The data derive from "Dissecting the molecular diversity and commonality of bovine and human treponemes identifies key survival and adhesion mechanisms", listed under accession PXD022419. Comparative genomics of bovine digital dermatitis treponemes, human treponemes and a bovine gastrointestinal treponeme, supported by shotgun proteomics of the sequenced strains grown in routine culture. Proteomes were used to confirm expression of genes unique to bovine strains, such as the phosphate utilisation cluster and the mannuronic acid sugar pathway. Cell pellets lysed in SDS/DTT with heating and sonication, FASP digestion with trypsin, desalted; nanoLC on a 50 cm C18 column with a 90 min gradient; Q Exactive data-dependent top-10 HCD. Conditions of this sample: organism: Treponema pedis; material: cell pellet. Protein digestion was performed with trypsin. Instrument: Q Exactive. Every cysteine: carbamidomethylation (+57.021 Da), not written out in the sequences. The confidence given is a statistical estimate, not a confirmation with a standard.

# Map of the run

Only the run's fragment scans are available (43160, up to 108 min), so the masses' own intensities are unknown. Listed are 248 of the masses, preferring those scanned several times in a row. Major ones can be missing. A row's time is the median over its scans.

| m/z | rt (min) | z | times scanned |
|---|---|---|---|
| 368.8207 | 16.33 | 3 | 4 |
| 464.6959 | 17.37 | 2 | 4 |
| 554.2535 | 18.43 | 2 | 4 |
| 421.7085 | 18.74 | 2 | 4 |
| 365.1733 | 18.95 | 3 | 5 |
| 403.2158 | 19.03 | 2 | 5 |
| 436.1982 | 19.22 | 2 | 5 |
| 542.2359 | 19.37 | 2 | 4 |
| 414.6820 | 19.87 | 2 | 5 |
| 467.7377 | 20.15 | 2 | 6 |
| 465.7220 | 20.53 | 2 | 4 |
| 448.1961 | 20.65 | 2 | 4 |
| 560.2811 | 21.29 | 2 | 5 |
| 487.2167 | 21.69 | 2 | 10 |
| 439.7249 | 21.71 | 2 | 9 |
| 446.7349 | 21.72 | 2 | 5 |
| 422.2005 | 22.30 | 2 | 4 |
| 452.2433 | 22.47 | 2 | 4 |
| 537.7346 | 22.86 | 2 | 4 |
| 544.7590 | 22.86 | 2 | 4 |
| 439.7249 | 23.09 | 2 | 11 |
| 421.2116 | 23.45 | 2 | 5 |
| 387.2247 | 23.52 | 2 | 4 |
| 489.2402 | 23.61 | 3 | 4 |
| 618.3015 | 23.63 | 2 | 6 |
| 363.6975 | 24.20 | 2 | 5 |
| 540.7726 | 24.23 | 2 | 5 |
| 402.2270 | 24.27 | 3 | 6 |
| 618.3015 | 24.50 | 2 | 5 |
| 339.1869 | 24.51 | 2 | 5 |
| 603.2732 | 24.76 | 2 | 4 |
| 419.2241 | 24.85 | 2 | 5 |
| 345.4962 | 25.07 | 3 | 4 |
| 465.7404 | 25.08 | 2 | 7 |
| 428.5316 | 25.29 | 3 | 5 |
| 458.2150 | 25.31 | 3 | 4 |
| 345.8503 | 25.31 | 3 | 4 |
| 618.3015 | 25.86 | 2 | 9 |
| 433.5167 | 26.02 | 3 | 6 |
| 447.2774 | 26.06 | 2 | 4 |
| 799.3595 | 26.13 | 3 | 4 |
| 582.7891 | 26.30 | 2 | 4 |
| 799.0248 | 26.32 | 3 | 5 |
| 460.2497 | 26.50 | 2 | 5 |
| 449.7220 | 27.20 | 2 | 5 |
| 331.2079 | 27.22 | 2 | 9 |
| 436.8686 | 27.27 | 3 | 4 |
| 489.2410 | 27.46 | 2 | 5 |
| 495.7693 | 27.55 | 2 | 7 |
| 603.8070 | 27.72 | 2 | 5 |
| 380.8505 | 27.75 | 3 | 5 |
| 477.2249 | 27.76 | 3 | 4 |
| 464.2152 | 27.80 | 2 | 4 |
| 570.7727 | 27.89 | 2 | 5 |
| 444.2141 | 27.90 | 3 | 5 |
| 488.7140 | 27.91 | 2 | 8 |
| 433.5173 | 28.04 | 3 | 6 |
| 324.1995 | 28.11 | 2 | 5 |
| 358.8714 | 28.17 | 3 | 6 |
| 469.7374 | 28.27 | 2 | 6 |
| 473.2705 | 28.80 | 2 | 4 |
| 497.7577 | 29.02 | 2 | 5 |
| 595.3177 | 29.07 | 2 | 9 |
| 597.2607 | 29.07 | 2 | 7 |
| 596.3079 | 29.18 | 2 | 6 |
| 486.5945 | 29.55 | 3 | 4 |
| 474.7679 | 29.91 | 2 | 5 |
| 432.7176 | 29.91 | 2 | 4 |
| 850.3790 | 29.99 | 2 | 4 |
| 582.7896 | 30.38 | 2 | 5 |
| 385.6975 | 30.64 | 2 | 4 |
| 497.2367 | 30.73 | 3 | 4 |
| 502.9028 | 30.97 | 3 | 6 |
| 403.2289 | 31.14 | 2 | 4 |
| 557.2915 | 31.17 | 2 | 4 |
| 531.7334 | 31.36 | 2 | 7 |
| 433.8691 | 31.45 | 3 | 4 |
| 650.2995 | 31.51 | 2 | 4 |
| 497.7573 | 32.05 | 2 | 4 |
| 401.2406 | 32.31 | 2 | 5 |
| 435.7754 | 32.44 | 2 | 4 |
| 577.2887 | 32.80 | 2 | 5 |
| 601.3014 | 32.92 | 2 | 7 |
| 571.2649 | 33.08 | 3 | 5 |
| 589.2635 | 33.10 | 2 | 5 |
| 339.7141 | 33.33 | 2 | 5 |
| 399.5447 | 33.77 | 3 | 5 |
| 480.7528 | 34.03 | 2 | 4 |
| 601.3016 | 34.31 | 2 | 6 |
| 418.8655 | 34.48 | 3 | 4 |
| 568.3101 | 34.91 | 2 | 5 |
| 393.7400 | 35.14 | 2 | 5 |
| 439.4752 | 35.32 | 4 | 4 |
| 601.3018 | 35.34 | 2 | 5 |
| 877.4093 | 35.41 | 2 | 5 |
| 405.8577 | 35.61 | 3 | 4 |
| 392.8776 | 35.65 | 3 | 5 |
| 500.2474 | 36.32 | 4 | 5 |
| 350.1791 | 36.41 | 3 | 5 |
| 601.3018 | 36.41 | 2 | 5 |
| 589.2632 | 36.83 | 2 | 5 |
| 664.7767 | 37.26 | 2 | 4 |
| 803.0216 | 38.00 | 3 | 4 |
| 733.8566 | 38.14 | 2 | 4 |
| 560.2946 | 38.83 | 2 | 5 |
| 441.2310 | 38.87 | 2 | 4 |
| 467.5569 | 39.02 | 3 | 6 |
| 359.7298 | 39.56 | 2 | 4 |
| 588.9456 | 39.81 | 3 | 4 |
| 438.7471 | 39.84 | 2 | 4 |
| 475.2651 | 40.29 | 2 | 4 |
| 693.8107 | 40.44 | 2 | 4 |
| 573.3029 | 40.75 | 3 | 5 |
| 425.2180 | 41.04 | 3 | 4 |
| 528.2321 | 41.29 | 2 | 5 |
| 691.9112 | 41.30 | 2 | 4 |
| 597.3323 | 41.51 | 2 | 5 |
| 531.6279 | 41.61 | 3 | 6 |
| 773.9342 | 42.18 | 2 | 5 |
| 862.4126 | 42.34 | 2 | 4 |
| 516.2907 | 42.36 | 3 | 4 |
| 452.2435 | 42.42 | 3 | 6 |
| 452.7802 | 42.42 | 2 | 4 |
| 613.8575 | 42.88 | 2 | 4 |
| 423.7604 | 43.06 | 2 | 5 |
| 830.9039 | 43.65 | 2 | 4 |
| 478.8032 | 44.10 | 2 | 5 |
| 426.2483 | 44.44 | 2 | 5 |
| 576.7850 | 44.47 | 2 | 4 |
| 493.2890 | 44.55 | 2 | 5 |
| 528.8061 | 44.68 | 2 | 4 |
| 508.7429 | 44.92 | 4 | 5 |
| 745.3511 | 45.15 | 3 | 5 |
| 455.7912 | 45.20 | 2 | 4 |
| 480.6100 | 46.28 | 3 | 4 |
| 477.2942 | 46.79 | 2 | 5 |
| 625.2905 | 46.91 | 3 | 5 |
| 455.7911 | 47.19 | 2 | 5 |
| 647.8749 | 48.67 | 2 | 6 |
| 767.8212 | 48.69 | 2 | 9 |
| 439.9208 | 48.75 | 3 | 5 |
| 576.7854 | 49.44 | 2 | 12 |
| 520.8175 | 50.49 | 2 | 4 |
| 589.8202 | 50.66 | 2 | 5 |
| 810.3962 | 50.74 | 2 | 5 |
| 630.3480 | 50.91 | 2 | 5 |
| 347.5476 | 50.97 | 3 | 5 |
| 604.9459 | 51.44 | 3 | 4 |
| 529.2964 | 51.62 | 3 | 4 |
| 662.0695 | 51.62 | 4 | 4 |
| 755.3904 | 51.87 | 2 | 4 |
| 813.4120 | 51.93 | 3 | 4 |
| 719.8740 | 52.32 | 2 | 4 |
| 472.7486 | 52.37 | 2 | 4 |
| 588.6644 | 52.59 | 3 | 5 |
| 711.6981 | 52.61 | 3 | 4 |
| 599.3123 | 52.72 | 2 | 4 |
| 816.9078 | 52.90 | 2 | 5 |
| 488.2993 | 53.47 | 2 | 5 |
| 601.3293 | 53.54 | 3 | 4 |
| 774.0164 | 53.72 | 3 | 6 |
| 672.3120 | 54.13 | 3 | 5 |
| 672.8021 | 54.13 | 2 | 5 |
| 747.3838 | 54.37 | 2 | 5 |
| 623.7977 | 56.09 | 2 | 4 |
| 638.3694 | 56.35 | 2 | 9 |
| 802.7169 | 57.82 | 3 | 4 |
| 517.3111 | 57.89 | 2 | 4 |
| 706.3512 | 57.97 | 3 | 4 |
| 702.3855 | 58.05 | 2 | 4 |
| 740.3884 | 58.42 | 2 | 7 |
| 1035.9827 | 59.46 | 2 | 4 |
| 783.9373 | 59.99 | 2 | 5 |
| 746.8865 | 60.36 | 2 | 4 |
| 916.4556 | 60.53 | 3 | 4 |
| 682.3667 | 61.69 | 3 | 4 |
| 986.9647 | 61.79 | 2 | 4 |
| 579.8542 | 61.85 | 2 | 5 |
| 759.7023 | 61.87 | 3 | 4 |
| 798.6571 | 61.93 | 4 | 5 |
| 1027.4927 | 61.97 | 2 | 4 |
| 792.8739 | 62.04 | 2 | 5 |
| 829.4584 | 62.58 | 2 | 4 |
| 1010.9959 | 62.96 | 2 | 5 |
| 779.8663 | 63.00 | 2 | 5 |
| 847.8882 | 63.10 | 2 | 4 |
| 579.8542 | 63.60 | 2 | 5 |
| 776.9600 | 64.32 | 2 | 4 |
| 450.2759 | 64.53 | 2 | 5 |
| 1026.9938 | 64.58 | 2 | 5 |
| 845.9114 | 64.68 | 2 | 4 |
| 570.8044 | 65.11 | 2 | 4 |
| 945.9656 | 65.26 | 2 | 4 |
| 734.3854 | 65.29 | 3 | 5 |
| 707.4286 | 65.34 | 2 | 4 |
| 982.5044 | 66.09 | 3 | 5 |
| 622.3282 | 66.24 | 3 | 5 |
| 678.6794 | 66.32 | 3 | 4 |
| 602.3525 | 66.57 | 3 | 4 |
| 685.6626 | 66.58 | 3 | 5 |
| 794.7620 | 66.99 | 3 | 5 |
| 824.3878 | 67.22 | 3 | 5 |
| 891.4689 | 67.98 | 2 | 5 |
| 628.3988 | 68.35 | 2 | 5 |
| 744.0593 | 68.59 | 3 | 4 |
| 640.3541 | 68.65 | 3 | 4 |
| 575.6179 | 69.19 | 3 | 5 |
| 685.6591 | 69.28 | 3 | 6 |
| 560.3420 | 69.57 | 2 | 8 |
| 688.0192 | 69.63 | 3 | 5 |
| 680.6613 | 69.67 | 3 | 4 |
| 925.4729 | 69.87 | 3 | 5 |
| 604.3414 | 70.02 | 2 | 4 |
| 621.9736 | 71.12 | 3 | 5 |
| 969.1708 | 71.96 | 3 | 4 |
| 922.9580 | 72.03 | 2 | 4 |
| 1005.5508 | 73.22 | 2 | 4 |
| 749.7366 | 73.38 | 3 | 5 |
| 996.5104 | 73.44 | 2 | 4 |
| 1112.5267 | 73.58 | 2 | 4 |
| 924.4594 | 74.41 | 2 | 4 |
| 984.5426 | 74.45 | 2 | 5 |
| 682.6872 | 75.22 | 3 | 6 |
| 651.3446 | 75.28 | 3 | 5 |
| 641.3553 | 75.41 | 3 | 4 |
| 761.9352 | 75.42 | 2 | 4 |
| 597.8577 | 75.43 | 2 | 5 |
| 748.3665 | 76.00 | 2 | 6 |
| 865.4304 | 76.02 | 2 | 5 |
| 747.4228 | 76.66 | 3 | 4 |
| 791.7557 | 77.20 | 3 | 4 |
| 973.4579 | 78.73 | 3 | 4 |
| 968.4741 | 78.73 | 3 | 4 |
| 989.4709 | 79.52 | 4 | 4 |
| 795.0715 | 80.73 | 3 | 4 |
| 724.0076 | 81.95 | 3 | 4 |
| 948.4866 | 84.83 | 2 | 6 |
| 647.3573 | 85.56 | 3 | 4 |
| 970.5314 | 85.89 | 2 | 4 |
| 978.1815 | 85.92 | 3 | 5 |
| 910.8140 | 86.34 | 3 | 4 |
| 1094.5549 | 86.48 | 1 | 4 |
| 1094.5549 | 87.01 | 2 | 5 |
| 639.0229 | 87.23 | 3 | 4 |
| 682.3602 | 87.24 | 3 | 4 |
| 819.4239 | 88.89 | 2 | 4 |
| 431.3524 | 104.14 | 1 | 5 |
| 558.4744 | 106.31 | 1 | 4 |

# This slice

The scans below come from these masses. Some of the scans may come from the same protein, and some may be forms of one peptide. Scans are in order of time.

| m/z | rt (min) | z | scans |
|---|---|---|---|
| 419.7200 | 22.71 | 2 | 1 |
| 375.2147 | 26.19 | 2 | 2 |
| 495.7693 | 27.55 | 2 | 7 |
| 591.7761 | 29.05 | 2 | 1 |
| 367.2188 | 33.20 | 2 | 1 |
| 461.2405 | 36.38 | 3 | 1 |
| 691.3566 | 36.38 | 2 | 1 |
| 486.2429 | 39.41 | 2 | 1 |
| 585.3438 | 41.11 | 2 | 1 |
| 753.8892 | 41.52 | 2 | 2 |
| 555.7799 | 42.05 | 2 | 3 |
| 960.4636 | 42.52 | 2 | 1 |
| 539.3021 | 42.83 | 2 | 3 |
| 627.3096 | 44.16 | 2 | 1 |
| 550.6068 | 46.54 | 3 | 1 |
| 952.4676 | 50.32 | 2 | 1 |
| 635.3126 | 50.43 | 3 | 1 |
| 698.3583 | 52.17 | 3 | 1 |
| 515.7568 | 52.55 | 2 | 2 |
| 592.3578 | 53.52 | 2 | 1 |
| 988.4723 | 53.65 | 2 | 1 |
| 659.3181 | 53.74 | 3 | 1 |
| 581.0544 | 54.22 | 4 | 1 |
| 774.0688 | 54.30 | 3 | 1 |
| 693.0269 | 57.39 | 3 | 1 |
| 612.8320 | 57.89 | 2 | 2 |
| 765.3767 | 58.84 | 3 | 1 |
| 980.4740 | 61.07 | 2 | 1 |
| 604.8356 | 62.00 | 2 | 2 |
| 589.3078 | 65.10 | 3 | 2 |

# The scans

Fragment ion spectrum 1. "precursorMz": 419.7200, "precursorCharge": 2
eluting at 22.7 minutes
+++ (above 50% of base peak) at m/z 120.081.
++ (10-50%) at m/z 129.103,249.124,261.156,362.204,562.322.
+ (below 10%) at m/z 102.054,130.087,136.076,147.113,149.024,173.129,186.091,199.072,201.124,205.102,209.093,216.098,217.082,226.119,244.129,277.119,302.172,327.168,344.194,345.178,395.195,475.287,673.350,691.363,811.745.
Peak labels: 147.11 -> y1 +K | 261.16 -> y2 +N | 362.20 -> y3 +T | 475.29 -> y4 +I | 562.32 -> y5 +S | 691.36 -> y6 +E | 277.12 -> b2 +FE | 129.10 -> y1-H2O | 130.09 -> y1-NH3 | 244.13 -> y2-NH3 | 344.19 -> y3-H2O | 345.18 -> y3-NH3 | 673.35 -> y6-H2O | 249.12 -> a2 | 173.13 -> internal SI-CO | 199.07 -> internal ES-H2O | 201.12 -> internal SI | 216.10 -> internal TN | 217.08 -> internal ES | 302.17 -> internal SIT | 102.05 -> E immonium | 120.08 -> F immonium
Peptide call: FESITNK
Confidence: firm, 99%

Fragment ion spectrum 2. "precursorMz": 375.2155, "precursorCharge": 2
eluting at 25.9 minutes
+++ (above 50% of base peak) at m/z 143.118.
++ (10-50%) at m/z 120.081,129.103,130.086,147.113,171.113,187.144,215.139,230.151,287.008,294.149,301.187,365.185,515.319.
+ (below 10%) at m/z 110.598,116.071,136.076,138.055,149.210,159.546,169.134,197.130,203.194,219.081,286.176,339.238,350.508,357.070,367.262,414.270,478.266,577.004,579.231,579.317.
Peak labels: 147.11 -> y1 +K | 294.15 -> y2 +M[Oxidation] | 365.19 -> y3 +A | 478.27 -> y4 +L | 579.32 -> y5 +T | 171.11 -> b2 +GL | 129.10 -> y1-H2O | 130.09 -> y1-NH3 | 230.15 -> y2-CH4SO | 301.19 -> y3-CH4SO | 414.27 -> y4-CH4SO | 515.32 -> y5-CH4SO | 143.12 -> a2 | 187.14 -> internal LT-CO | 197.13 -> internal LT-H2O | 215.14 -> internal LT | 219.08 -> internal AM[Oxidation] | 286.18 -> internal TLA
Peptide call: GLTLAM[Oxidation]K
Confidence: firm, 99%

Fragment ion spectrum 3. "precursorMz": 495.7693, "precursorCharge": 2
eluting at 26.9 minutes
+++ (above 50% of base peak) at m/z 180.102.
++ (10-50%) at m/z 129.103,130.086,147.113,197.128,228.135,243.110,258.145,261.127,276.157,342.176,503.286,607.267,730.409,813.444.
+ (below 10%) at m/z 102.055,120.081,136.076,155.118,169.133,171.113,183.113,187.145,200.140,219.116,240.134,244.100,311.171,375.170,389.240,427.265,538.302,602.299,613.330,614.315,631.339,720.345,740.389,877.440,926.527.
Peak labels: 147.11 -> y1 +K | 276.16 -> y2 +E | 389.24 -> y3 +I | 503.29 -> y4 +N | 631.34 -> y5 +Q | 730.41 -> y6 +V | 877.44 -> y7 +M[Oxidation] | 261.13 -> b2 +IM[Oxidation] | 602.30 -> b5 +VQN | 129.10 -> y1-H2O | 130.09 -> y1-NH3 | 258.15 -> y2-H2O | 613.33 -> y5-H2O | 614.32 -> y5-NH3 | 813.44 -> y7-CH4SO | 197.13 -> b2-CH4SO | 538.30 -> b5-CH4SO | 342.18 -> internal VQN | 375.17 -> internal M[Oxidation]VQ | 102.06 -> E immonium
Peptide call: IM[Oxidation]VQNIEK
Confidence: firm, 99%

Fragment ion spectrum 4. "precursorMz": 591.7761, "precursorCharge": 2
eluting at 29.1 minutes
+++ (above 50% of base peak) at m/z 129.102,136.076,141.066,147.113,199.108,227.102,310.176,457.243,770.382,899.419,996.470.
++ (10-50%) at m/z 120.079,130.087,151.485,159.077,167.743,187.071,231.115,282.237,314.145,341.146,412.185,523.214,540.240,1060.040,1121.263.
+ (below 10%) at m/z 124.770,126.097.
Peak labels: 147.11 -> y1 +K | 310.18 -> y2 +Y | 457.24 -> y3 +F | 770.38 -> y6 +NAQ | 899.42 -> y7 +E | 996.47 -> y8 +P | 187.07 -> b2 +AD | 129.10 -> y1-H2O | 130.09 -> y1-NH3 | 159.08 -> a2 | 199.11 -> internal PE-CO | 227.10 -> internal PE | 314.15 -> internal NAQ | 341.15 -> internal PEN | 412.19 -> internal PENA | 540.24 -> internal PENAQ | 120.08 -> F immonium | 136.08 -> Y immonium
Peptide call: ADPENAQFYK
Confidence: firm, 99%

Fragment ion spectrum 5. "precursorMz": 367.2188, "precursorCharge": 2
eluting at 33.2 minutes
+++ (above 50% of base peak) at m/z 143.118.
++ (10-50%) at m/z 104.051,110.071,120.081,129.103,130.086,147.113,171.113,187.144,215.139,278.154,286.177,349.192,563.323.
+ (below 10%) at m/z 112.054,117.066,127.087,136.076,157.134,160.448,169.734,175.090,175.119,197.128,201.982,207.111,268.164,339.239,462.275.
Against scan 2, the neutral mass is about 15.99 Da lighter. The peaks in common include scan 2's b2 and y1. Moved by the same mass: that scan's y2 to 278.15, y3 to 349.19, y4 to 462.28, y5 to 563.32.
Peak labels: 147.11 -> y1 +K | 278.15 -> y2 +M | 349.19 -> y3 +A | 462.28 -> y4 +L | 563.32 -> y5 +T | 171.11 -> b2 +GL | 129.10 -> y1-H2O | 130.09 -> y1-NH3 | 143.12 -> a2 | 187.14 -> internal LT-CO | 197.13 -> internal LT-H2O | 215.14 -> internal LT | 268.16 -> internal TLA-H2O | 286.18 -> internal TLA | 104.05 -> M immonium
Peptide call: GLTLAMK
Confidence: firm, 99%

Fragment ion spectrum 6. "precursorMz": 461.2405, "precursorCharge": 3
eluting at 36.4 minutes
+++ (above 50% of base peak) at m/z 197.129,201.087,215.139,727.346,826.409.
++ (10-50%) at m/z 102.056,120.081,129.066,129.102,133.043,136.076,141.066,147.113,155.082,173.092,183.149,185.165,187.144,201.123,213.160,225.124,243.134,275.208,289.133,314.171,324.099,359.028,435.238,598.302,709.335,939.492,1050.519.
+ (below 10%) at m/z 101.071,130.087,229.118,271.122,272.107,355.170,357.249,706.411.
Peak labels: 147.11 -> y1 +K | 275.21 -> y2 +K | 435.24 -> y3 +C | 598.30 -> y4 +Y | 727.35 -> y5 +E | 826.41 -> y6 +V | 939.49 -> y7 +L | 243.13 -> b2 +EL | 314.17 -> b3 +A | 129.10 -> y1-H2O | 130.09 -> y1-NH3 | 709.34 -> y5-H2O | 355.17 -> y5-H2O^2+ | 1050.52 -> y8-H2O | 225.12 -> b2-H2O | 102.06 -> a1 | 215.14 -> a2 | 173.09 -> internal AE-CO | 185.17 -> internal LV-CO | 201.09 -> internal AE | 201.12 -> internal VE-CO | 213.16 -> internal LV | 229.12 -> internal VE | 289.13 -> internal CK | 324.10 -> internal YC | 133.04 -> C(cam) immonium | 136.08 -> Y immonium
Peptide call: ELAELVEYCKK
Confidence: firm, 99%

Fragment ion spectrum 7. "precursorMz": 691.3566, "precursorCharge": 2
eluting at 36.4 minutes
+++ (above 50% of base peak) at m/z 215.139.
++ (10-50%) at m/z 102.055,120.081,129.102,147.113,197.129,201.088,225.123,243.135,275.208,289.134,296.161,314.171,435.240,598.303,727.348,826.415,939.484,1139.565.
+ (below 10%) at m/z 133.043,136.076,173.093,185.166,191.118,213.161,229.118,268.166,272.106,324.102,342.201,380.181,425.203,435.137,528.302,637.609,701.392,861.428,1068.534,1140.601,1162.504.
Same neutral mass as scan 6, in a different charge state and at about the same time. Recurring here: scan 6's b3, y1, y2, y3, y4, y5, y6 and y7.
Peak labels: 147.11 -> y1 +K | 275.21 -> y2 +K | 435.24 -> y3 +C | 598.30 -> y4 +Y | 727.35 -> y5 +E | 826.42 -> y6 +V | 939.48 -> y7 +L | 1068.53 -> y8 +E | 1139.57 -> y9 +A | 243.14 -> b2 +EL | 314.17 -> b3 +A | 129.10 -> y1-H2O | 225.12 -> b2-H2O | 296.16 -> b3-H2O | 425.20 -> b4-H2O | 102.06 -> a1 | 215.14 -> a2 | 173.09 -> internal AE-CO | 185.17 -> internal LV-CO | 201.09 -> internal AE | 213.16 -> internal LV | 229.12 -> internal VE | 289.13 -> internal CK | 324.10 -> internal YC | 342.20 -> internal ELV | 133.04 -> C(cam) immonium | 136.08 -> Y immonium
Peptide call: ELAELVEYCKK
Confidence: firm, 99%

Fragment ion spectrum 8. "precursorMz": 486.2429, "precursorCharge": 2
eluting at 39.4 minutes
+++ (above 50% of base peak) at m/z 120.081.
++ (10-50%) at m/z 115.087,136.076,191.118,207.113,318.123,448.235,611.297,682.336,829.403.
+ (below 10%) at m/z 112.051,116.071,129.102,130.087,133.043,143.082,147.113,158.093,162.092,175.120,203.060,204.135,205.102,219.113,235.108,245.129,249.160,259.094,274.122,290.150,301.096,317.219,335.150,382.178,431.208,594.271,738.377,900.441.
Peak labels: 175.12 -> y1 +R | 335.15 -> y2 +C | 448.24 -> y3 +L | 611.30 -> y4 +Y | 682.34 -> y5 +A | 829.40 -> y6 +F | 900.44 -> y7 +A | 143.08 -> b2 +AA | 290.15 -> b3 +F | 158.09 -> y1-NH3 | 318.12 -> y2-NH3 | 431.21 -> y3-NH3 | 594.27 -> y4-NH3 | 115.09 -> a2 | 191.12 -> internal AF-CO | 207.11 -> internal AY-CO | 219.11 -> internal AF | 235.11 -> internal AY | 274.12 -> internal LC | 382.18 -> internal FAY | 120.08 -> F immonium | 133.04 -> C(cam) immonium | 136.08 -> Y immonium
Peptide call: AAFAYLCR
Confidence: firm, 99%

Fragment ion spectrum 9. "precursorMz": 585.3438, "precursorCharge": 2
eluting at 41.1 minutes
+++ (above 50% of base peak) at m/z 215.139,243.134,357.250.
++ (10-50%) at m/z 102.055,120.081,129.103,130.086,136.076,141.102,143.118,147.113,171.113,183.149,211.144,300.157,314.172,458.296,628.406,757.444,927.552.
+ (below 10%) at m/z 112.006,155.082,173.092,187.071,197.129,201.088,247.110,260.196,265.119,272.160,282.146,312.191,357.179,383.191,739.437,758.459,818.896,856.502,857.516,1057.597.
Peak labels: 147.11 -> y1 +K | 260.20 -> y2 +I | 357.25 -> y3 +P | 458.30 -> y4 +T | 628.41 -> y6 +GI | 757.44 -> y7 +E | 856.50 -> y8 +V | 927.55 -> y9 +A | 243.13 -> b2 +IE | 314.17 -> b3 +A | 129.10 -> y1-H2O | 130.09 -> y1-NH3 | 739.44 -> y7-H2O | 215.14 -> a2 | 143.12 -> internal AV-CO | 171.11 -> internal AV | 173.09 -> internal EA-CO | 183.15 -> internal PI-CO | 187.07 -> internal EG | 201.09 -> internal EA | 211.14 -> internal PI | 272.16 -> internal GIT | 282.15 -> internal EAV-H2O | 300.16 -> internal EAV | 312.19 -> internal ITP | 357.18 -> internal AVEG | 102.06 -> E immonium
Peptide call: IEAVEGITPIK
Confidence: firm, 99%

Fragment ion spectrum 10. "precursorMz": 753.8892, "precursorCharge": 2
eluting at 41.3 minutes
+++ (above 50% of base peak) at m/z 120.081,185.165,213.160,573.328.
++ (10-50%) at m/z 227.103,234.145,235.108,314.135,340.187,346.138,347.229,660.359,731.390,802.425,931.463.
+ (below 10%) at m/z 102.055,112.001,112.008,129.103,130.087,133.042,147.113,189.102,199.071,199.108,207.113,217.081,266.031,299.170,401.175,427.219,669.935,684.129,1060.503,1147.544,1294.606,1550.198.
Peak labels: 147.11 -> y1 +K | 234.15 -> y2 +S | 347.23 -> y3 +I | 573.33 -> y5 +PE | 660.36 -> y6 +S | 731.39 -> y7 +A | 802.43 -> y8 +A | 931.46 -> y9 +E | 1060.50 -> y10 +E | 1147.54 -> y11 +S | 1294.61 -> y12 +F | 213.16 -> b2 +VI | 129.10 -> y1-H2O | 130.09 -> y1-NH3 | 185.17 -> a2 | 199.07 -> internal SE-H2O | 199.11 -> internal PE-CO | 207.11 -> internal FS-CO | 217.08 -> internal SE | 227.10 -> internal PE | 235.11 -> internal FS | 314.14 -> internal SPE | 340.19 -> internal PEI | 427.22 -> internal SPEI | 102.06 -> E immonium | 120.08 -> F immonium
Peptide call: VIFSEEAASPEISK
Confidence: firm, 99%

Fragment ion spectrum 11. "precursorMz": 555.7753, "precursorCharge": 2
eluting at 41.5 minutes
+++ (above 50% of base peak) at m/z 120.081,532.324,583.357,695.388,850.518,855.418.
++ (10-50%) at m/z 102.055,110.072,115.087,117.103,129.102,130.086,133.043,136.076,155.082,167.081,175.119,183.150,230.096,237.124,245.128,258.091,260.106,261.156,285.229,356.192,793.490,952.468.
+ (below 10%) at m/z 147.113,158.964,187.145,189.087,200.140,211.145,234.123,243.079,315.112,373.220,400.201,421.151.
Peak labels: 175.12 -> y1 +R | 532.32 -> y4 +PFI | 695.39 -> y5 +Y | 855.42 -> y6 +C | 952.47 -> y7 +P | 230.10 -> internal PC-CO | 245.13 -> internal PF | 258.09 -> internal PC | 421.15 -> internal PCY | 120.08 -> F immonium | 133.04 -> C(cam) immonium | 136.08 -> Y immonium
Peptide call: ASPCYPFIR
Confidence: firm, 99%
Probably co-isolated: VCGPIPLPTR, 2+, precursor 555.31. Ions: 260.11 -> b2 | 373.22 -> y3 | 583.36 -> y5 | 793.49 -> y7 | 850.52 -> y8

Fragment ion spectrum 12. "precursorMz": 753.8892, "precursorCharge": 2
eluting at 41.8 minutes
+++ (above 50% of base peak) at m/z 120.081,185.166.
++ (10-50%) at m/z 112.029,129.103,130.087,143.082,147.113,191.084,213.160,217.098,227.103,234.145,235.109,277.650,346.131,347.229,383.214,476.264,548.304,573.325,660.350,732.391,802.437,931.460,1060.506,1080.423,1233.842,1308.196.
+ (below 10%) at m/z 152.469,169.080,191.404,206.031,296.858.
The same precursor as scan 10. The peaks in common include that scan's y1, y2, y3, y5, y6, y8, y9 and y10.
Peak labels: 147.11 -> y1 +K | 234.15 -> y2 +S | 347.23 -> y3 +I | 476.26 -> y4 +E | 573.33 -> y5 +P | 660.35 -> y6 +S | 802.44 -> y8 +AA | 931.46 -> y9 +E | 1060.51 -> y10 +E | 213.16 -> b2 +VI | 129.10 -> y1-H2O | 130.09 -> y1-NH3 | 185.17 -> a2 | 143.08 -> internal AA | 217.10 -> internal FS-H2O | 227.10 -> internal PE | 235.11 -> internal FS | 120.08 -> F immonium
Peptide call: VIFSEEAASPEISK
Confidence: firm, 99%

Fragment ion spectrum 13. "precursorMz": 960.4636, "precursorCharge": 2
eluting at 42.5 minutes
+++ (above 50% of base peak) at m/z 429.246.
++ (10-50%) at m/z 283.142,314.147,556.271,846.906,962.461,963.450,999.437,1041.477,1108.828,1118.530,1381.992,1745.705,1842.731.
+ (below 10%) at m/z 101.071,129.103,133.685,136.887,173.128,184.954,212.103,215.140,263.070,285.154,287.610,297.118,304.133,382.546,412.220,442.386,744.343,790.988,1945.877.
Peak labels: 429.25 -> y4 | 744.34 -> y7 +EGE | 962.46 -> y9 +FA | 1118.53 -> y11 +GV | 556.27 -> b5 | 129.10 -> y1-H2O | 412.22 -> y4-NH3 | 215.14 -> a2 | 212.10 -> internal PN | 285.15 -> internal NAV | 304.13 -> internal VM[Oxidation]G | 314.15 -> internal QNA | 101.07 -> Q immonium
Peptide call: LEQNAVM[Oxidation]GVFAEGEPNAK
Confidence: good, 90%

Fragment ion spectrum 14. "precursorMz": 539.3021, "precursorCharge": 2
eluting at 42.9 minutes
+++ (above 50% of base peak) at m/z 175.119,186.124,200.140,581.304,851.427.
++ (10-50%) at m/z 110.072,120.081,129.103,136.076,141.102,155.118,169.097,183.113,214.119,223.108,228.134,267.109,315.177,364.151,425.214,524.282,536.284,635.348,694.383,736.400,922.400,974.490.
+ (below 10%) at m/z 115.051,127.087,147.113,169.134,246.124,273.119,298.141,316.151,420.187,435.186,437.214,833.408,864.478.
Peak labels: 147.11 -> y1 +K | 694.38 -> y6 | 864.48 -> y8 +AV | 214.12 -> b2 +NV | 129.10 -> y1-H2O | 186.12 -> a2 | 120.08 -> F immonium
Peptide call: NVAVTFDAIK
Confidence: good, 90%
Probably co-isolated: NIDTVVFDR, 2+, precursor 539.78. Ions: 175.12 -> y1 | 228.13 -> b2 | 437.21 -> y3 | 536.28 -> y4 | 635.35 -> y5 | 736.40 -> y6 | 851.43 -> y7

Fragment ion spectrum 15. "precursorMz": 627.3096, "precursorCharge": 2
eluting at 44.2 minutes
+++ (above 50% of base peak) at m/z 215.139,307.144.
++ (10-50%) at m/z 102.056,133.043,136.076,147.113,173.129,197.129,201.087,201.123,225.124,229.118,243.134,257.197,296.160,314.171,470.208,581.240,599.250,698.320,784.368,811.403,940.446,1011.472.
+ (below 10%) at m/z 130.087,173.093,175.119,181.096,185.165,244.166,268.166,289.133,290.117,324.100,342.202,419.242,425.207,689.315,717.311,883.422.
Against scan 7, the neutral mass is about 128.09 Da lighter. Shared peaks include scan 7's b2, b3 and y1. Moved by the same mass: scan 7's y3 to 307.14 (y2 here), y4 to 470.21 (y3 here), y5 to 599.25 (y4 here), y6 to 698.32 (y5 here), y7 to 811.40 (y6 here).
Peak labels: 147.11 -> y1 +K | 307.14 -> y2 +C | 470.21 -> y3 +Y | 599.25 -> y4 +E | 698.32 -> y5 +V | 811.40 -> y6 +L | 940.45 -> y7 +E | 243.13 -> b2 +EL | 314.17 -> b3 +A | 130.09 -> y1-NH3 | 289.13 -> y2-H2O | 290.12 -> y2-NH3 | 581.24 -> y4-H2O | 225.12 -> b2-H2O | 296.16 -> b3-H2O | 425.21 -> b4-H2O | 102.06 -> a1 | 215.14 -> a2 | 173.09 -> internal AE-CO | 201.09 -> internal AE | 201.12 -> internal VE-CO | 229.12 -> internal VE | 324.10 -> internal YC | 342.20 -> internal ELV | 133.04 -> C(cam) immonium | 136.08 -> Y immonium
Peptide call: ELAELVEYCK
Confidence: firm, 99%

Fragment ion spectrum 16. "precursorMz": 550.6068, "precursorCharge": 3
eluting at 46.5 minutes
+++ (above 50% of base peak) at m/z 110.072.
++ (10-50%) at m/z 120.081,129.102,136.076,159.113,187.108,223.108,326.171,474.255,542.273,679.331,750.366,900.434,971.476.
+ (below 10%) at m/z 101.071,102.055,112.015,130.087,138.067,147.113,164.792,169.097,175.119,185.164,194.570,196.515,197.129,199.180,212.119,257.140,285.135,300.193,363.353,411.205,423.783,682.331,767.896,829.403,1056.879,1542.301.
Compared with scan 8, the neutral mass is about 678.33 Da heavier. Shared peaks include that scan's y1, y5, y6 and y7.
Peak labels: 175.12 -> y1 +R | 682.33 -> y5 | 829.40 -> y6 +F | 900.43 -> y7 +A | 971.48 -> y8 +A | 285.14 -> b2 +HF | 542.27 -> b5 +VTG | 679.33 -> b6 +H | 750.37 -> b7 +A | 411.21 -> b8^2+ +A | 257.14 -> a2 | 110.07 -> H immonium | 120.08 -> F immonium | 136.08 -> Y immonium
Peptide call: HFVTGHAAFAYLCR
Confidence: firm, 99%

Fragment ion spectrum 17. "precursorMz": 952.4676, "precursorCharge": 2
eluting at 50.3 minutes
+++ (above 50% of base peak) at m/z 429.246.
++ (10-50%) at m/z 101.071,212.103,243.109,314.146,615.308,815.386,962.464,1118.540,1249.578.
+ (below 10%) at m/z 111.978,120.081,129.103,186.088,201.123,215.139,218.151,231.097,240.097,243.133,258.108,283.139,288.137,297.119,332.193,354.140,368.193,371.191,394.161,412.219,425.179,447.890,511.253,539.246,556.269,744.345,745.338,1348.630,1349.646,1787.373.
Relative to scan 13, this peptide measures about 15.99 Da lighter. The peaks in common include that scan's b5, y4, y7, y9 and y11.
Peak labels: 218.15 -> y2 +AK | 332.19 -> y3 +N | 429.25 -> y4 +P | 615.31 -> y6 +GE | 744.35 -> y7 +E | 815.39 -> y8 +A | 962.46 -> y9 +F | 1118.54 -> y11 +GV | 1249.58 -> y12 +M | 1348.63 -> y13 +V | 243.13 -> b2 +LE | 371.19 -> b3 +Q | 556.27 -> b5 +NA | 129.10 -> y1-H2O | 201.12 -> y2-NH3 | 412.22 -> y4-NH3 | 539.25 -> b5-NH3 | 215.14 -> a2 | 186.09 -> internal NA | 212.10 -> internal PN | 240.10 -> internal EQ-H2O | 243.11 -> internal QN | 258.11 -> internal EQ | 283.14 -> internal PNA | 288.14 -> internal VMG | 314.15 -> internal QNA | 101.07 -> Q immonium | 120.08 -> F immonium
Peptide call: LEQNAVMGVFAEGEPNAK
Confidence: firm, 99%

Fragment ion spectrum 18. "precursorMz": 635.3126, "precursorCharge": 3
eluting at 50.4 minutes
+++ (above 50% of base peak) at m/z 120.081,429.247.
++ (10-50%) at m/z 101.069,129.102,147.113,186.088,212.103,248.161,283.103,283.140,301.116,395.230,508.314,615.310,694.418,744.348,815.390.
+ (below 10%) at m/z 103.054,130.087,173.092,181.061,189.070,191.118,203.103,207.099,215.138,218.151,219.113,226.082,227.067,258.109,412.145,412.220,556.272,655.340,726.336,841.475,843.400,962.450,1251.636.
The same neutral mass as scan 17, in a different charge state and at about the same time. Shared peaks include that scan's b5, y2, y4, y6, y7, y8 and y9.
Peak labels: 147.11 -> y1 +K | 218.15 -> y2 +A | 429.25 -> y4 +PN | 615.31 -> y6 +GE | 744.35 -> y7 +E | 815.39 -> y8 +A | 962.45 -> y9 +F | 556.27 -> b5 | 655.34 -> b6 +V | 843.40 -> b8 +MG | 129.10 -> y1-H2O | 130.09 -> y1-NH3 | 412.22 -> y4-NH3 | 726.34 -> y7-H2O | 215.14 -> a2 | 186.09 -> internal NA | 189.07 -> internal MG | 191.12 -> internal FA-CO | 212.10 -> internal PN | 219.11 -> internal FA | 258.11 -> internal EQ | 283.14 -> internal PNA | 120.08 -> F immonium
Peptide call: LEQNAVMGVFAEGEPNAK
Confidence: firm, 99%
Probably co-isolated: QDGQFSVLFTK, 2+, precursor 635.33. Ions: 248.16 -> y2 | 301.12 -> b3 | 395.23 -> y3 | 508.31 -> y4 | 694.42 -> y6 | 841.48 -> y7

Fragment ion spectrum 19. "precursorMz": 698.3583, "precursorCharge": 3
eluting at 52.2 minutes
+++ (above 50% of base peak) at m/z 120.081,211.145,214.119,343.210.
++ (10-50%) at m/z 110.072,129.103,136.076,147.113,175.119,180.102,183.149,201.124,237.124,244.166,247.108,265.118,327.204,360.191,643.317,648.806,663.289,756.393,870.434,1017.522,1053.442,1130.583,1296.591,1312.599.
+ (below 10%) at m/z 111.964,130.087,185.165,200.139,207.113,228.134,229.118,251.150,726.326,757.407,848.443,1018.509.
Peak labels: 147.11 -> y1 +K | 244.17 -> y2 +P | 648.81 -> y12^2+ | 214.12 -> b2 +VN | 327.20 -> b3 +I | 129.10 -> y1-H2O | 130.09 -> y1-NH3 | 110.07 -> H immonium | 120.08 -> F immonium
Peptide call: VNIM[Oxidation]PIIPPGMEAHGFEPK
Confidence: good, 85%

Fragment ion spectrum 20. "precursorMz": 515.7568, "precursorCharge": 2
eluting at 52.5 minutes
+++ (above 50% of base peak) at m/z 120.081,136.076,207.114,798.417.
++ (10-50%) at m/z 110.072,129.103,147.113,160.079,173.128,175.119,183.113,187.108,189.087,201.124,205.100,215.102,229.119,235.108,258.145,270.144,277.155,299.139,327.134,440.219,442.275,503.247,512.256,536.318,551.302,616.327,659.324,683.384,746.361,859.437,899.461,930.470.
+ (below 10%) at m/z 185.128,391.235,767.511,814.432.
Peak labels: 175.12 -> y1 +R | 536.32 -> y4 +LTF | 683.38 -> y5 +F | 798.42 -> y6 +D | 899.46 -> y7 +T | 205.10 -> a2 | 120.08 -> F immonium
Peptide call: MTDFLTFR
Confidence: firm, 99%
Probably co-isolated: IDVSSIALSFGGGGHK, 3+, precursor 515.61. Ions: 147.11 -> y1 | 229.12 -> b2 | 512.26 -> y6 | 659.32 -> y7 | 746.36 -> y8 | 859.44 -> y9

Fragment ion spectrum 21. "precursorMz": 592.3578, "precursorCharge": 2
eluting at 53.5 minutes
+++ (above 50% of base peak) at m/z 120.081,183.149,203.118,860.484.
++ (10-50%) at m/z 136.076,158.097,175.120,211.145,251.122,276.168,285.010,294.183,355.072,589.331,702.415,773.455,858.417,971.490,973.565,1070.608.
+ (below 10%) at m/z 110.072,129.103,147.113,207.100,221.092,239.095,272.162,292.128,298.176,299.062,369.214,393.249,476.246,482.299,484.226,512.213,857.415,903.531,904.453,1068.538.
Peak labels: 175.12 -> y1 +R | 276.17 -> y2 +T | 476.25 -> y4 +AE | 589.33 -> y5 +I | 702.42 -> y6 +I | 773.46 -> y7 +A | 860.48 -> y8 +S | 973.57 -> y9 +L | 1070.61 -> y10 +P | 211.15 -> b2 +IP | 482.30 -> b5 +LSA | 393.25 -> b4-H2O | 183.15 -> a2 | 272.16 -> internal LSA | 298.18 -> internal PLS | 369.21 -> internal PLSA
Peptide call: IPLSAIIAETR
Confidence: firm, 99%

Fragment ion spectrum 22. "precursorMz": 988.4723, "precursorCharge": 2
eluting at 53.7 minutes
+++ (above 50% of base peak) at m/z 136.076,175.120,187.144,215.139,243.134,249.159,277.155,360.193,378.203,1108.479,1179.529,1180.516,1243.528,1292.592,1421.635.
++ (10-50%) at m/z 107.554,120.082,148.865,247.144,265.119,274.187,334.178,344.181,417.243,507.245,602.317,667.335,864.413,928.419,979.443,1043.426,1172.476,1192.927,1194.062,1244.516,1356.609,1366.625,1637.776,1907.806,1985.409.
Peak labels: 175.12 -> y1 +R | 417.24 -> y3 +LE | 667.34 -> y5 +SY | 928.42 -> y7 +NM[Oxidation] | 1043.43 -> y8 +D | 1172.48 -> y9 +E | 1243.53 -> y10 +A | 1356.61 -> y11 +I | 277.16 -> b2 +IY | 378.20 -> b3 +T | 979.44 -> y8-CH4SO | 1179.53 -> y10-CH4SO | 360.19 -> b3-H2O | 602.32 -> b5-H2O | 1292.59 -> b11-NH3 | 249.16 -> a2 | 187.14 -> internal TI-CO | 215.14 -> internal TI | 243.13 -> internal IE | 265.12 -> internal YT | 344.18 -> internal TIE | 507.25 -> internal YTIE | 136.08 -> Y immonium
Peptide call: IYTIEIAEDNM[Oxidation]SYLER
Confidence: firm, 99%

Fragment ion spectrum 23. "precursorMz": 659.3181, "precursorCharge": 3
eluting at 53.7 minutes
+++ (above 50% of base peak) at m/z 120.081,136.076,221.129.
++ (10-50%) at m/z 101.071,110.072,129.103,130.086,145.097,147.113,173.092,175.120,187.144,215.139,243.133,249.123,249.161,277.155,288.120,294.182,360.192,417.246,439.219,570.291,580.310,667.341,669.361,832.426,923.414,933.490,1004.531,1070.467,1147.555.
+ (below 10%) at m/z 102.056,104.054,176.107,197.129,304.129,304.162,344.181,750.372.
Same neutral mass as scan 22, at another charge and at about the same time. Recurring here: that scan's b2, y1, y3 and y5.
Peak labels: 175.12 -> y1 +R | 304.16 -> y2 +E | 417.25 -> y3 +L | 580.31 -> y4 +Y | 667.34 -> y5 +S | 277.16 -> b2 +IY | 933.49 -> b8 | 923.41 -> y15-NH3^2+ | 360.19 -> b3-H2O | 249.16 -> a2 | 344.18 -> internal TIE | 102.06 -> E immonium | 104.05 -> M immonium | 136.08 -> Y immonium
Peptide call: IYTIEIAEDNM[Oxidation]SYLER
Confidence: good, 90%

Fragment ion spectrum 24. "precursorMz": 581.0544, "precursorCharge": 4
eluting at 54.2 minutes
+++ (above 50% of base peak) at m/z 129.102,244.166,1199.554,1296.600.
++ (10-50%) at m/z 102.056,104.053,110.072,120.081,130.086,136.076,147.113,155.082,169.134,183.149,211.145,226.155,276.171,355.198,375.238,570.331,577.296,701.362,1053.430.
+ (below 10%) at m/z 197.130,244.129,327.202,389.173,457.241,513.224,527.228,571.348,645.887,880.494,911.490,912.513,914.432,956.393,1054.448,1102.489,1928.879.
Peak labels: 147.11 -> y1 +K | 244.17 -> y2 +P | 577.30 -> y5 +GFE | 914.43 -> y8 +EAH | 1102.49 -> y10 +GM | 1199.55 -> y11 +P | 1296.60 -> y12 +P | 244.13 -> b2 +DK | 457.24 -> b4 +VN | 570.33 -> b5 +I | 701.36 -> b6 +M | 911.49 -> b8 +PI | 129.10 -> y1-H2O | 130.09 -> y1-NH3 | 226.16 -> y2-H2O | 355.20 -> y3-H2O | 155.08 -> internal PG | 183.15 -> internal PI-CO | 211.15 -> internal PI | 327.20 -> internal VNI | 102.06 -> E immonium | 104.05 -> M immonium | 110.07 -> H immonium | 120.08 -> F immonium
Peptide call: DKVNIMPIIPPGMEAHGFEPK with an M+1 precursor
Confidence: firm, 99%

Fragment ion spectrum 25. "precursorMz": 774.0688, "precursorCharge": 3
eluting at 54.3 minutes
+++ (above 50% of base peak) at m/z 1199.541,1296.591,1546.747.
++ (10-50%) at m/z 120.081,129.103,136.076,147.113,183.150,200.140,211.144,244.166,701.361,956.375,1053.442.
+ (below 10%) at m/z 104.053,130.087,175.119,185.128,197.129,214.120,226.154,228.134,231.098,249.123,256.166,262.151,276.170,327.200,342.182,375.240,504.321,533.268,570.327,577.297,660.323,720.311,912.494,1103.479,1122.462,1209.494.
Peak labels: 147.11 -> y1 +K | 244.17 -> y2 +P | 577.30 -> y5 +GFE | 1199.54 -> y11 | 1296.59 -> y12 +P | 570.33 -> b5 | 701.36 -> b6 +M | 129.10 -> y1-H2O | 130.09 -> y1-NH3 | 226.15 -> y2-H2O | 342.18 -> b6-H2O^2+ | 183.15 -> internal PI-CO | 200.14 -> internal NI-CO | 211.14 -> internal PI | 214.12 -> internal VN | 228.13 -> internal NI | 327.20 -> internal VNI | 104.05 -> M immonium | 120.08 -> F immonium
Peptide call: DKVNIMPIIPPGMEAHGFEPK
Confidence: good, 90%

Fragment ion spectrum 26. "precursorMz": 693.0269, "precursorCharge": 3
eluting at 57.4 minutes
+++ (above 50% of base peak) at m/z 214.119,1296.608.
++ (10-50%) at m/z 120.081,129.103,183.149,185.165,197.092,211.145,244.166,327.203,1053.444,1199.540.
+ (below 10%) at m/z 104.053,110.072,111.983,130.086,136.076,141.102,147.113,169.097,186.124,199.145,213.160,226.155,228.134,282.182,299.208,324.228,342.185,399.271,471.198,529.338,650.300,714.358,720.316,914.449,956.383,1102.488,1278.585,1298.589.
Against scan 19, this peptide measures about 15.99 Da lighter. Shared peaks include scan 19's b2, b3, y1 and y2.
Peak labels: 147.11 -> y1 +K | 244.17 -> y2 +P | 714.36 -> y6 | 1296.61 -> y12 | 214.12 -> b2 +VN | 327.20 -> b3 +I | 129.10 -> y1-H2O | 130.09 -> y1-NH3 | 226.16 -> y2-H2O | 1278.59 -> y12-H2O | 197.09 -> b2-NH3 | 186.12 -> a2 | 299.21 -> a3 | 183.15 -> internal PI-CO | 211.15 -> internal PI | 228.13 -> internal NI | 324.23 -> internal PII | 342.19 -> internal IMP | 471.20 -> internal HGFE | 104.05 -> M immonium | 110.07 -> H immonium | 120.08 -> F immonium
Peptide call: VNIMPIIPPGMEAHGFEPK
Confidence: firm, 99%

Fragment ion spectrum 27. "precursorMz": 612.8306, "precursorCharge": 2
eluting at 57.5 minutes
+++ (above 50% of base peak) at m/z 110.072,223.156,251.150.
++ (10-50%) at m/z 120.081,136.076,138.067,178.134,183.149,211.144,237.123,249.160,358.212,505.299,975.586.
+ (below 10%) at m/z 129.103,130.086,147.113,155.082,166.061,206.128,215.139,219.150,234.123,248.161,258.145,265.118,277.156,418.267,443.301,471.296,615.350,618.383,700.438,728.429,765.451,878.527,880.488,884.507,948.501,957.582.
Peak labels: 147.11 -> y1 +K | 948.50 -> y8 | 277.16 -> b2 +YI | 129.10 -> y1-H2O | 130.09 -> y1-NH3 | 884.51 -> y8-CH4SO | 249.16 -> a2 | 136.08 -> Y immonium
Peptide call: YIAELDM[Oxidation]LLK
Confidence: tentative, 60%
Probably co-isolated: HLPLFLSGLTK, 2+, precursor 613.37. Ions: 248.16 -> y2 | 251.15 -> b2 | 418.27 -> y4 | 505.30 -> y5 | 618.38 -> y6 | 765.45 -> y7 | 975.59 -> y9

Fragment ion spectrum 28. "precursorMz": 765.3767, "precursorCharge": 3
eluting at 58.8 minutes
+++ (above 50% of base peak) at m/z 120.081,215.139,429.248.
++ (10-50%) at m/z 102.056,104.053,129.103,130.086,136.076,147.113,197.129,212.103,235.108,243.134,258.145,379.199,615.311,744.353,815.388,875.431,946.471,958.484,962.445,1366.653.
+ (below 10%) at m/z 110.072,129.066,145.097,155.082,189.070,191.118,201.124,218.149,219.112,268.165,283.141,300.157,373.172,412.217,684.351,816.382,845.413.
Against scan 17, the neutral mass is about 390.19 Da heavier. Recurring here: that scan's y2, y4, y6, y7, y8 and y9. Shifted by that mass: that scan's b5 to 946.47 (b8 here).
Peak labels: 147.11 -> y1 +K | 218.15 -> y2 +A | 429.25 -> y4 +PN | 615.31 -> y6 +GE | 744.35 -> y7 +E | 815.39 -> y8 +A | 962.45 -> y9 +F | 875.43 -> b7 | 946.47 -> b8 +A | 129.10 -> y1-H2O | 130.09 -> y1-NH3 | 201.12 -> y2-NH3 | 412.22 -> y4-NH3 | 235.11 -> a2 | 189.07 -> internal MG | 191.12 -> internal FA-CO | 212.10 -> internal PN | 215.14 -> internal LE-CO | 219.11 -> internal FA | 243.13 -> internal LE | 283.14 -> internal PNA | 102.06 -> E immonium | 104.05 -> M immonium | 120.08 -> F immonium
Peptide call: DFKLEQNAVMGVFAEGEPNAK
Confidence: good, 90%

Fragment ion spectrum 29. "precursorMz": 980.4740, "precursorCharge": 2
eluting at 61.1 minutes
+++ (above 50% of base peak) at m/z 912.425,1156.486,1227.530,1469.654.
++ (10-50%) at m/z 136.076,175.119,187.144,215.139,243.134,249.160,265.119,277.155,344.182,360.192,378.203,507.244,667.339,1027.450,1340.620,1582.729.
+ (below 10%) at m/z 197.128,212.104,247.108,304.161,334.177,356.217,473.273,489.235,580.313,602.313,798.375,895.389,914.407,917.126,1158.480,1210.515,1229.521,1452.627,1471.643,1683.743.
Relative to scan 22, this peptide measures about 16.00 Da lighter. The peaks in common include that scan's b2, b3, y1 and y5. Shifted by that mass: scan 22's y7 to 912.43, y8 to 1027.45, y9 to 1156.49, y10 to 1227.53, y11 to 1340.62.
Peak labels: 175.12 -> y1 +R | 304.16 -> y2 +E | 580.31 -> y4 +YL | 667.34 -> y5 +S | 798.38 -> y6 +M | 912.43 -> y7 +N | 1027.45 -> y8 +D | 1156.49 -> y9 +E | 1227.53 -> y10 +A | 1340.62 -> y11 +I | 1469.65 -> y12 +E | 1582.73 -> y13 +I | 277.16 -> b2 +IY | 378.20 -> b3 +T | 895.39 -> y7-NH3 | 1210.52 -> y10-NH3 | 1452.63 -> y12-NH3 | 360.19 -> b3-H2O | 473.27 -> b4-H2O | 602.31 -> b5-H2O | 249.16 -> a2 | 187.14 -> internal TI-CO | 197.13 -> internal TI-H2O | 215.14 -> internal TI | 243.13 -> internal IE | 247.11 -> internal YT-H2O | 265.12 -> internal YT | 344.18 -> internal TIE | 356.22 -> internal IEI | 507.24 -> internal YTIE | 136.08 -> Y immonium
Peptide call: IYTIEIAEDNMSYLER
Confidence: firm, 99%

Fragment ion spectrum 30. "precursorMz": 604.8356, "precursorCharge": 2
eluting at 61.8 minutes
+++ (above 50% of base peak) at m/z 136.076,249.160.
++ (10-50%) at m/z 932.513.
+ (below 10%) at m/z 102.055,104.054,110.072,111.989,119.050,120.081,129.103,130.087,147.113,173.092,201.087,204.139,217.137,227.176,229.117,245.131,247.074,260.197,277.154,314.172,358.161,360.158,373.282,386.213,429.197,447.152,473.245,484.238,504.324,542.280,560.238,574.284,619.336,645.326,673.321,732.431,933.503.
Peak labels: 147.11 -> y1 +K | 260.20 -> y2 +L | 373.28 -> y3 +L | 504.32 -> y4 +M | 732.43 -> y6 +LD | 932.51 -> y8 +AE | 277.15 -> b2 +YI | 129.10 -> y1-H2O | 130.09 -> y1-NH3 | 249.16 -> a2 | 173.09 -> internal AE-CO | 201.09 -> internal AE | 217.14 -> internal ML-CO | 227.18 -> internal LL | 229.12 -> internal LD | 245.13 -> internal ML | 247.07 -> internal DM | 314.17 -> internal IAE | 358.16 -> internal ELD | 360.16 -> internal LDM | 429.20 -> internal AELD | 473.25 -> internal LDML | 102.06 -> E immonium | 104.05 -> M immonium | 136.08 -> Y immonium
Peptide call: YIAELDMLLK
Confidence: firm, 99%

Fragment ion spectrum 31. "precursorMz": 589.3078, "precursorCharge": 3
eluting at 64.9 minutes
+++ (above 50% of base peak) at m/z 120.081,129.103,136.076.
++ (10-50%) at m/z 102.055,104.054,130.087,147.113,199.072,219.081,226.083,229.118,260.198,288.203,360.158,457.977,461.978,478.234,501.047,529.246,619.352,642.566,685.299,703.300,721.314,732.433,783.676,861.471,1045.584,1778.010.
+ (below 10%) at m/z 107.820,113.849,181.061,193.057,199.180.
Against scan 30, this peptide measures about 557.24 Da heavier. Recurring here: scan 30's y1, y2 and y6.
Peak labels: 147.11 -> y1 +K | 260.20 -> y2 +L | 619.35 -> y5 +DML | 732.43 -> y6 +L | 861.47 -> y7 +E | 1045.58 -> y9 +IA | 721.31 -> b6 | 129.10 -> y1-H2O | 130.09 -> y1-NH3 | 226.08 -> b2-H2O | 703.30 -> b6-H2O | 102.06 -> a1 | 229.12 -> internal LD | 360.16 -> internal LDM | 104.05 -> M immonium | 136.08 -> Y immonium
Peptide call: ENADKYIAELDMLLK
Confidence: good, 90%

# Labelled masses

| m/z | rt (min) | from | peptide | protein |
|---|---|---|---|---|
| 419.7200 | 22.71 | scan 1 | FESITNK | ABC transporter substrate-binding protein (S5ZNJ6) |
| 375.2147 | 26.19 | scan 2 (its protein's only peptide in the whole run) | GLTLAM[Oxidation]K | Elongation factor G (A0AA87TE98) (rests on one peptide) |
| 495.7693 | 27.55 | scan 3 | IM[Oxidation]VQNIEK | ABC transporter substrate-binding protein (S5ZNJ6) |
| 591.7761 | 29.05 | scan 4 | ADPENAQFYK | ABC transporter substrate-binding protein (S5ZNJ6) |
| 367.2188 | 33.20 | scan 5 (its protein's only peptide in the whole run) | GLTLAMK | Elongation factor G (A0AA87TE98) (rests on one peptide) |
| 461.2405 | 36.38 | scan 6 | ELAELVEYCKK | ABC transporter substrate-binding protein (S5ZNJ6) |
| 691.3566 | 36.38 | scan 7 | ELAELVEYCKK | ABC transporter substrate-binding protein (S5ZNJ6) |
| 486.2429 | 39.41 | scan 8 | AAFAYLCR | ABC transporter substrate-binding protein (S5ZNJ6) |
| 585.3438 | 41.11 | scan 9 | IEAVEGITPIK | ABC transporter substrate-binding protein (S5ZNJ6) |
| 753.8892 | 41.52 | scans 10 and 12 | VIFSEEAASPEISK | ABC transporter substrate-binding protein (S5ZNJ6) |
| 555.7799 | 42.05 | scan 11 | ASPCYPFIR | rnfC |
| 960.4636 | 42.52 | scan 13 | LEQNAVM[Oxidation]GVFAEGEPNAK | ABC transporter substrate-binding protein (S5ZNJ6) |
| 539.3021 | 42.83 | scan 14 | NVAVTFDAIK | ABC transporter substrate-binding protein (S5ZNJ6) |
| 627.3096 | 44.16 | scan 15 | ELAELVEYCK | ABC transporter substrate-binding protein (S5ZNJ6) |
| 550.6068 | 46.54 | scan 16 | HFVTGHAAFAYLCR | ABC transporter substrate-binding protein (S5ZNJ6) |
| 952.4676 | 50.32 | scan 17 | LEQNAVMGVFAEGEPNAK | ABC transporter substrate-binding protein (S5ZNJ6) |
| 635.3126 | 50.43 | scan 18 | LEQNAVMGVFAEGEPNAK | ABC transporter substrate-binding protein (S5ZNJ6) |
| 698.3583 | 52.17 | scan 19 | VNIM[Oxidation]PIIPPGMEAHGFEPK | ABC transporter substrate-binding protein (S5ZNJ6) |
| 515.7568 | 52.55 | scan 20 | MTDFLTFR | rnfC |
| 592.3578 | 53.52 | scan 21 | IPLSAIIAETR | rnfC |
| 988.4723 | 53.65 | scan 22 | IYTIEIAEDNM[Oxidation]SYLER | ABC transporter substrate-binding protein (S5ZNJ6) |
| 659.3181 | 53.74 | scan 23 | IYTIEIAEDNM[Oxidation]SYLER | ABC transporter substrate-binding protein (S5ZNJ6) |
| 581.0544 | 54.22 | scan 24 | DKVNIMPIIPPGMEAHGFEPK with an M+1 precursor | ABC transporter substrate-binding protein (S5ZNJ6) |
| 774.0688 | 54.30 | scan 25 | DKVNIMPIIPPGMEAHGFEPK | ABC transporter substrate-binding protein (S5ZNJ6) |
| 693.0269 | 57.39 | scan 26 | VNIMPIIPPGMEAHGFEPK | ABC transporter substrate-binding protein (S5ZNJ6) |
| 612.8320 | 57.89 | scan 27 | YIAELDM[Oxidation]LLK (uncertain) | ABC transporter substrate-binding protein (S5ZNJ6), if the peptide is right |
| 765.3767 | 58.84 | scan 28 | DFKLEQNAVMGVFAEGEPNAK | ABC transporter substrate-binding protein (S5ZNJ6) |
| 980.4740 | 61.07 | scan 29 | IYTIEIAEDNMSYLER | ABC transporter substrate-binding protein (S5ZNJ6) |
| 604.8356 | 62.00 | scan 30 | YIAELDMLLK | ABC transporter substrate-binding protein (S5ZNJ6) |
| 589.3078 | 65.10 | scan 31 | ENADKYIAELDMLLK | ABC transporter substrate-binding protein (S5ZNJ6) |

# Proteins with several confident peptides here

- Scans 1, 3, 4, 6, 7, 8, 9, 10, 12, 13, 14, 15, 16, 17, 18, 19, 22, 23, 24, 25, 26, 28, 29, 30 and 31: 17 peptides of ABC transporter substrate-binding protein (TPE_1665, S5ZNJ6, Treponema pedis). These scans cover residues 33-42, 51-71, 110-120, 166-173, 178-202, 208-260, 265-278 and 291-306 of its 319 residues. Scan 27 may belong here too.
- Scans 11, 20 and 21: 3 peptides of Putative NADH dehydrogenase (Ubiquinone),subunit RnfC (rnfC, S6A1U9, Treponema pedis). These scans cover residues 1-8, 232-240 and 408-418 of its 427 residues.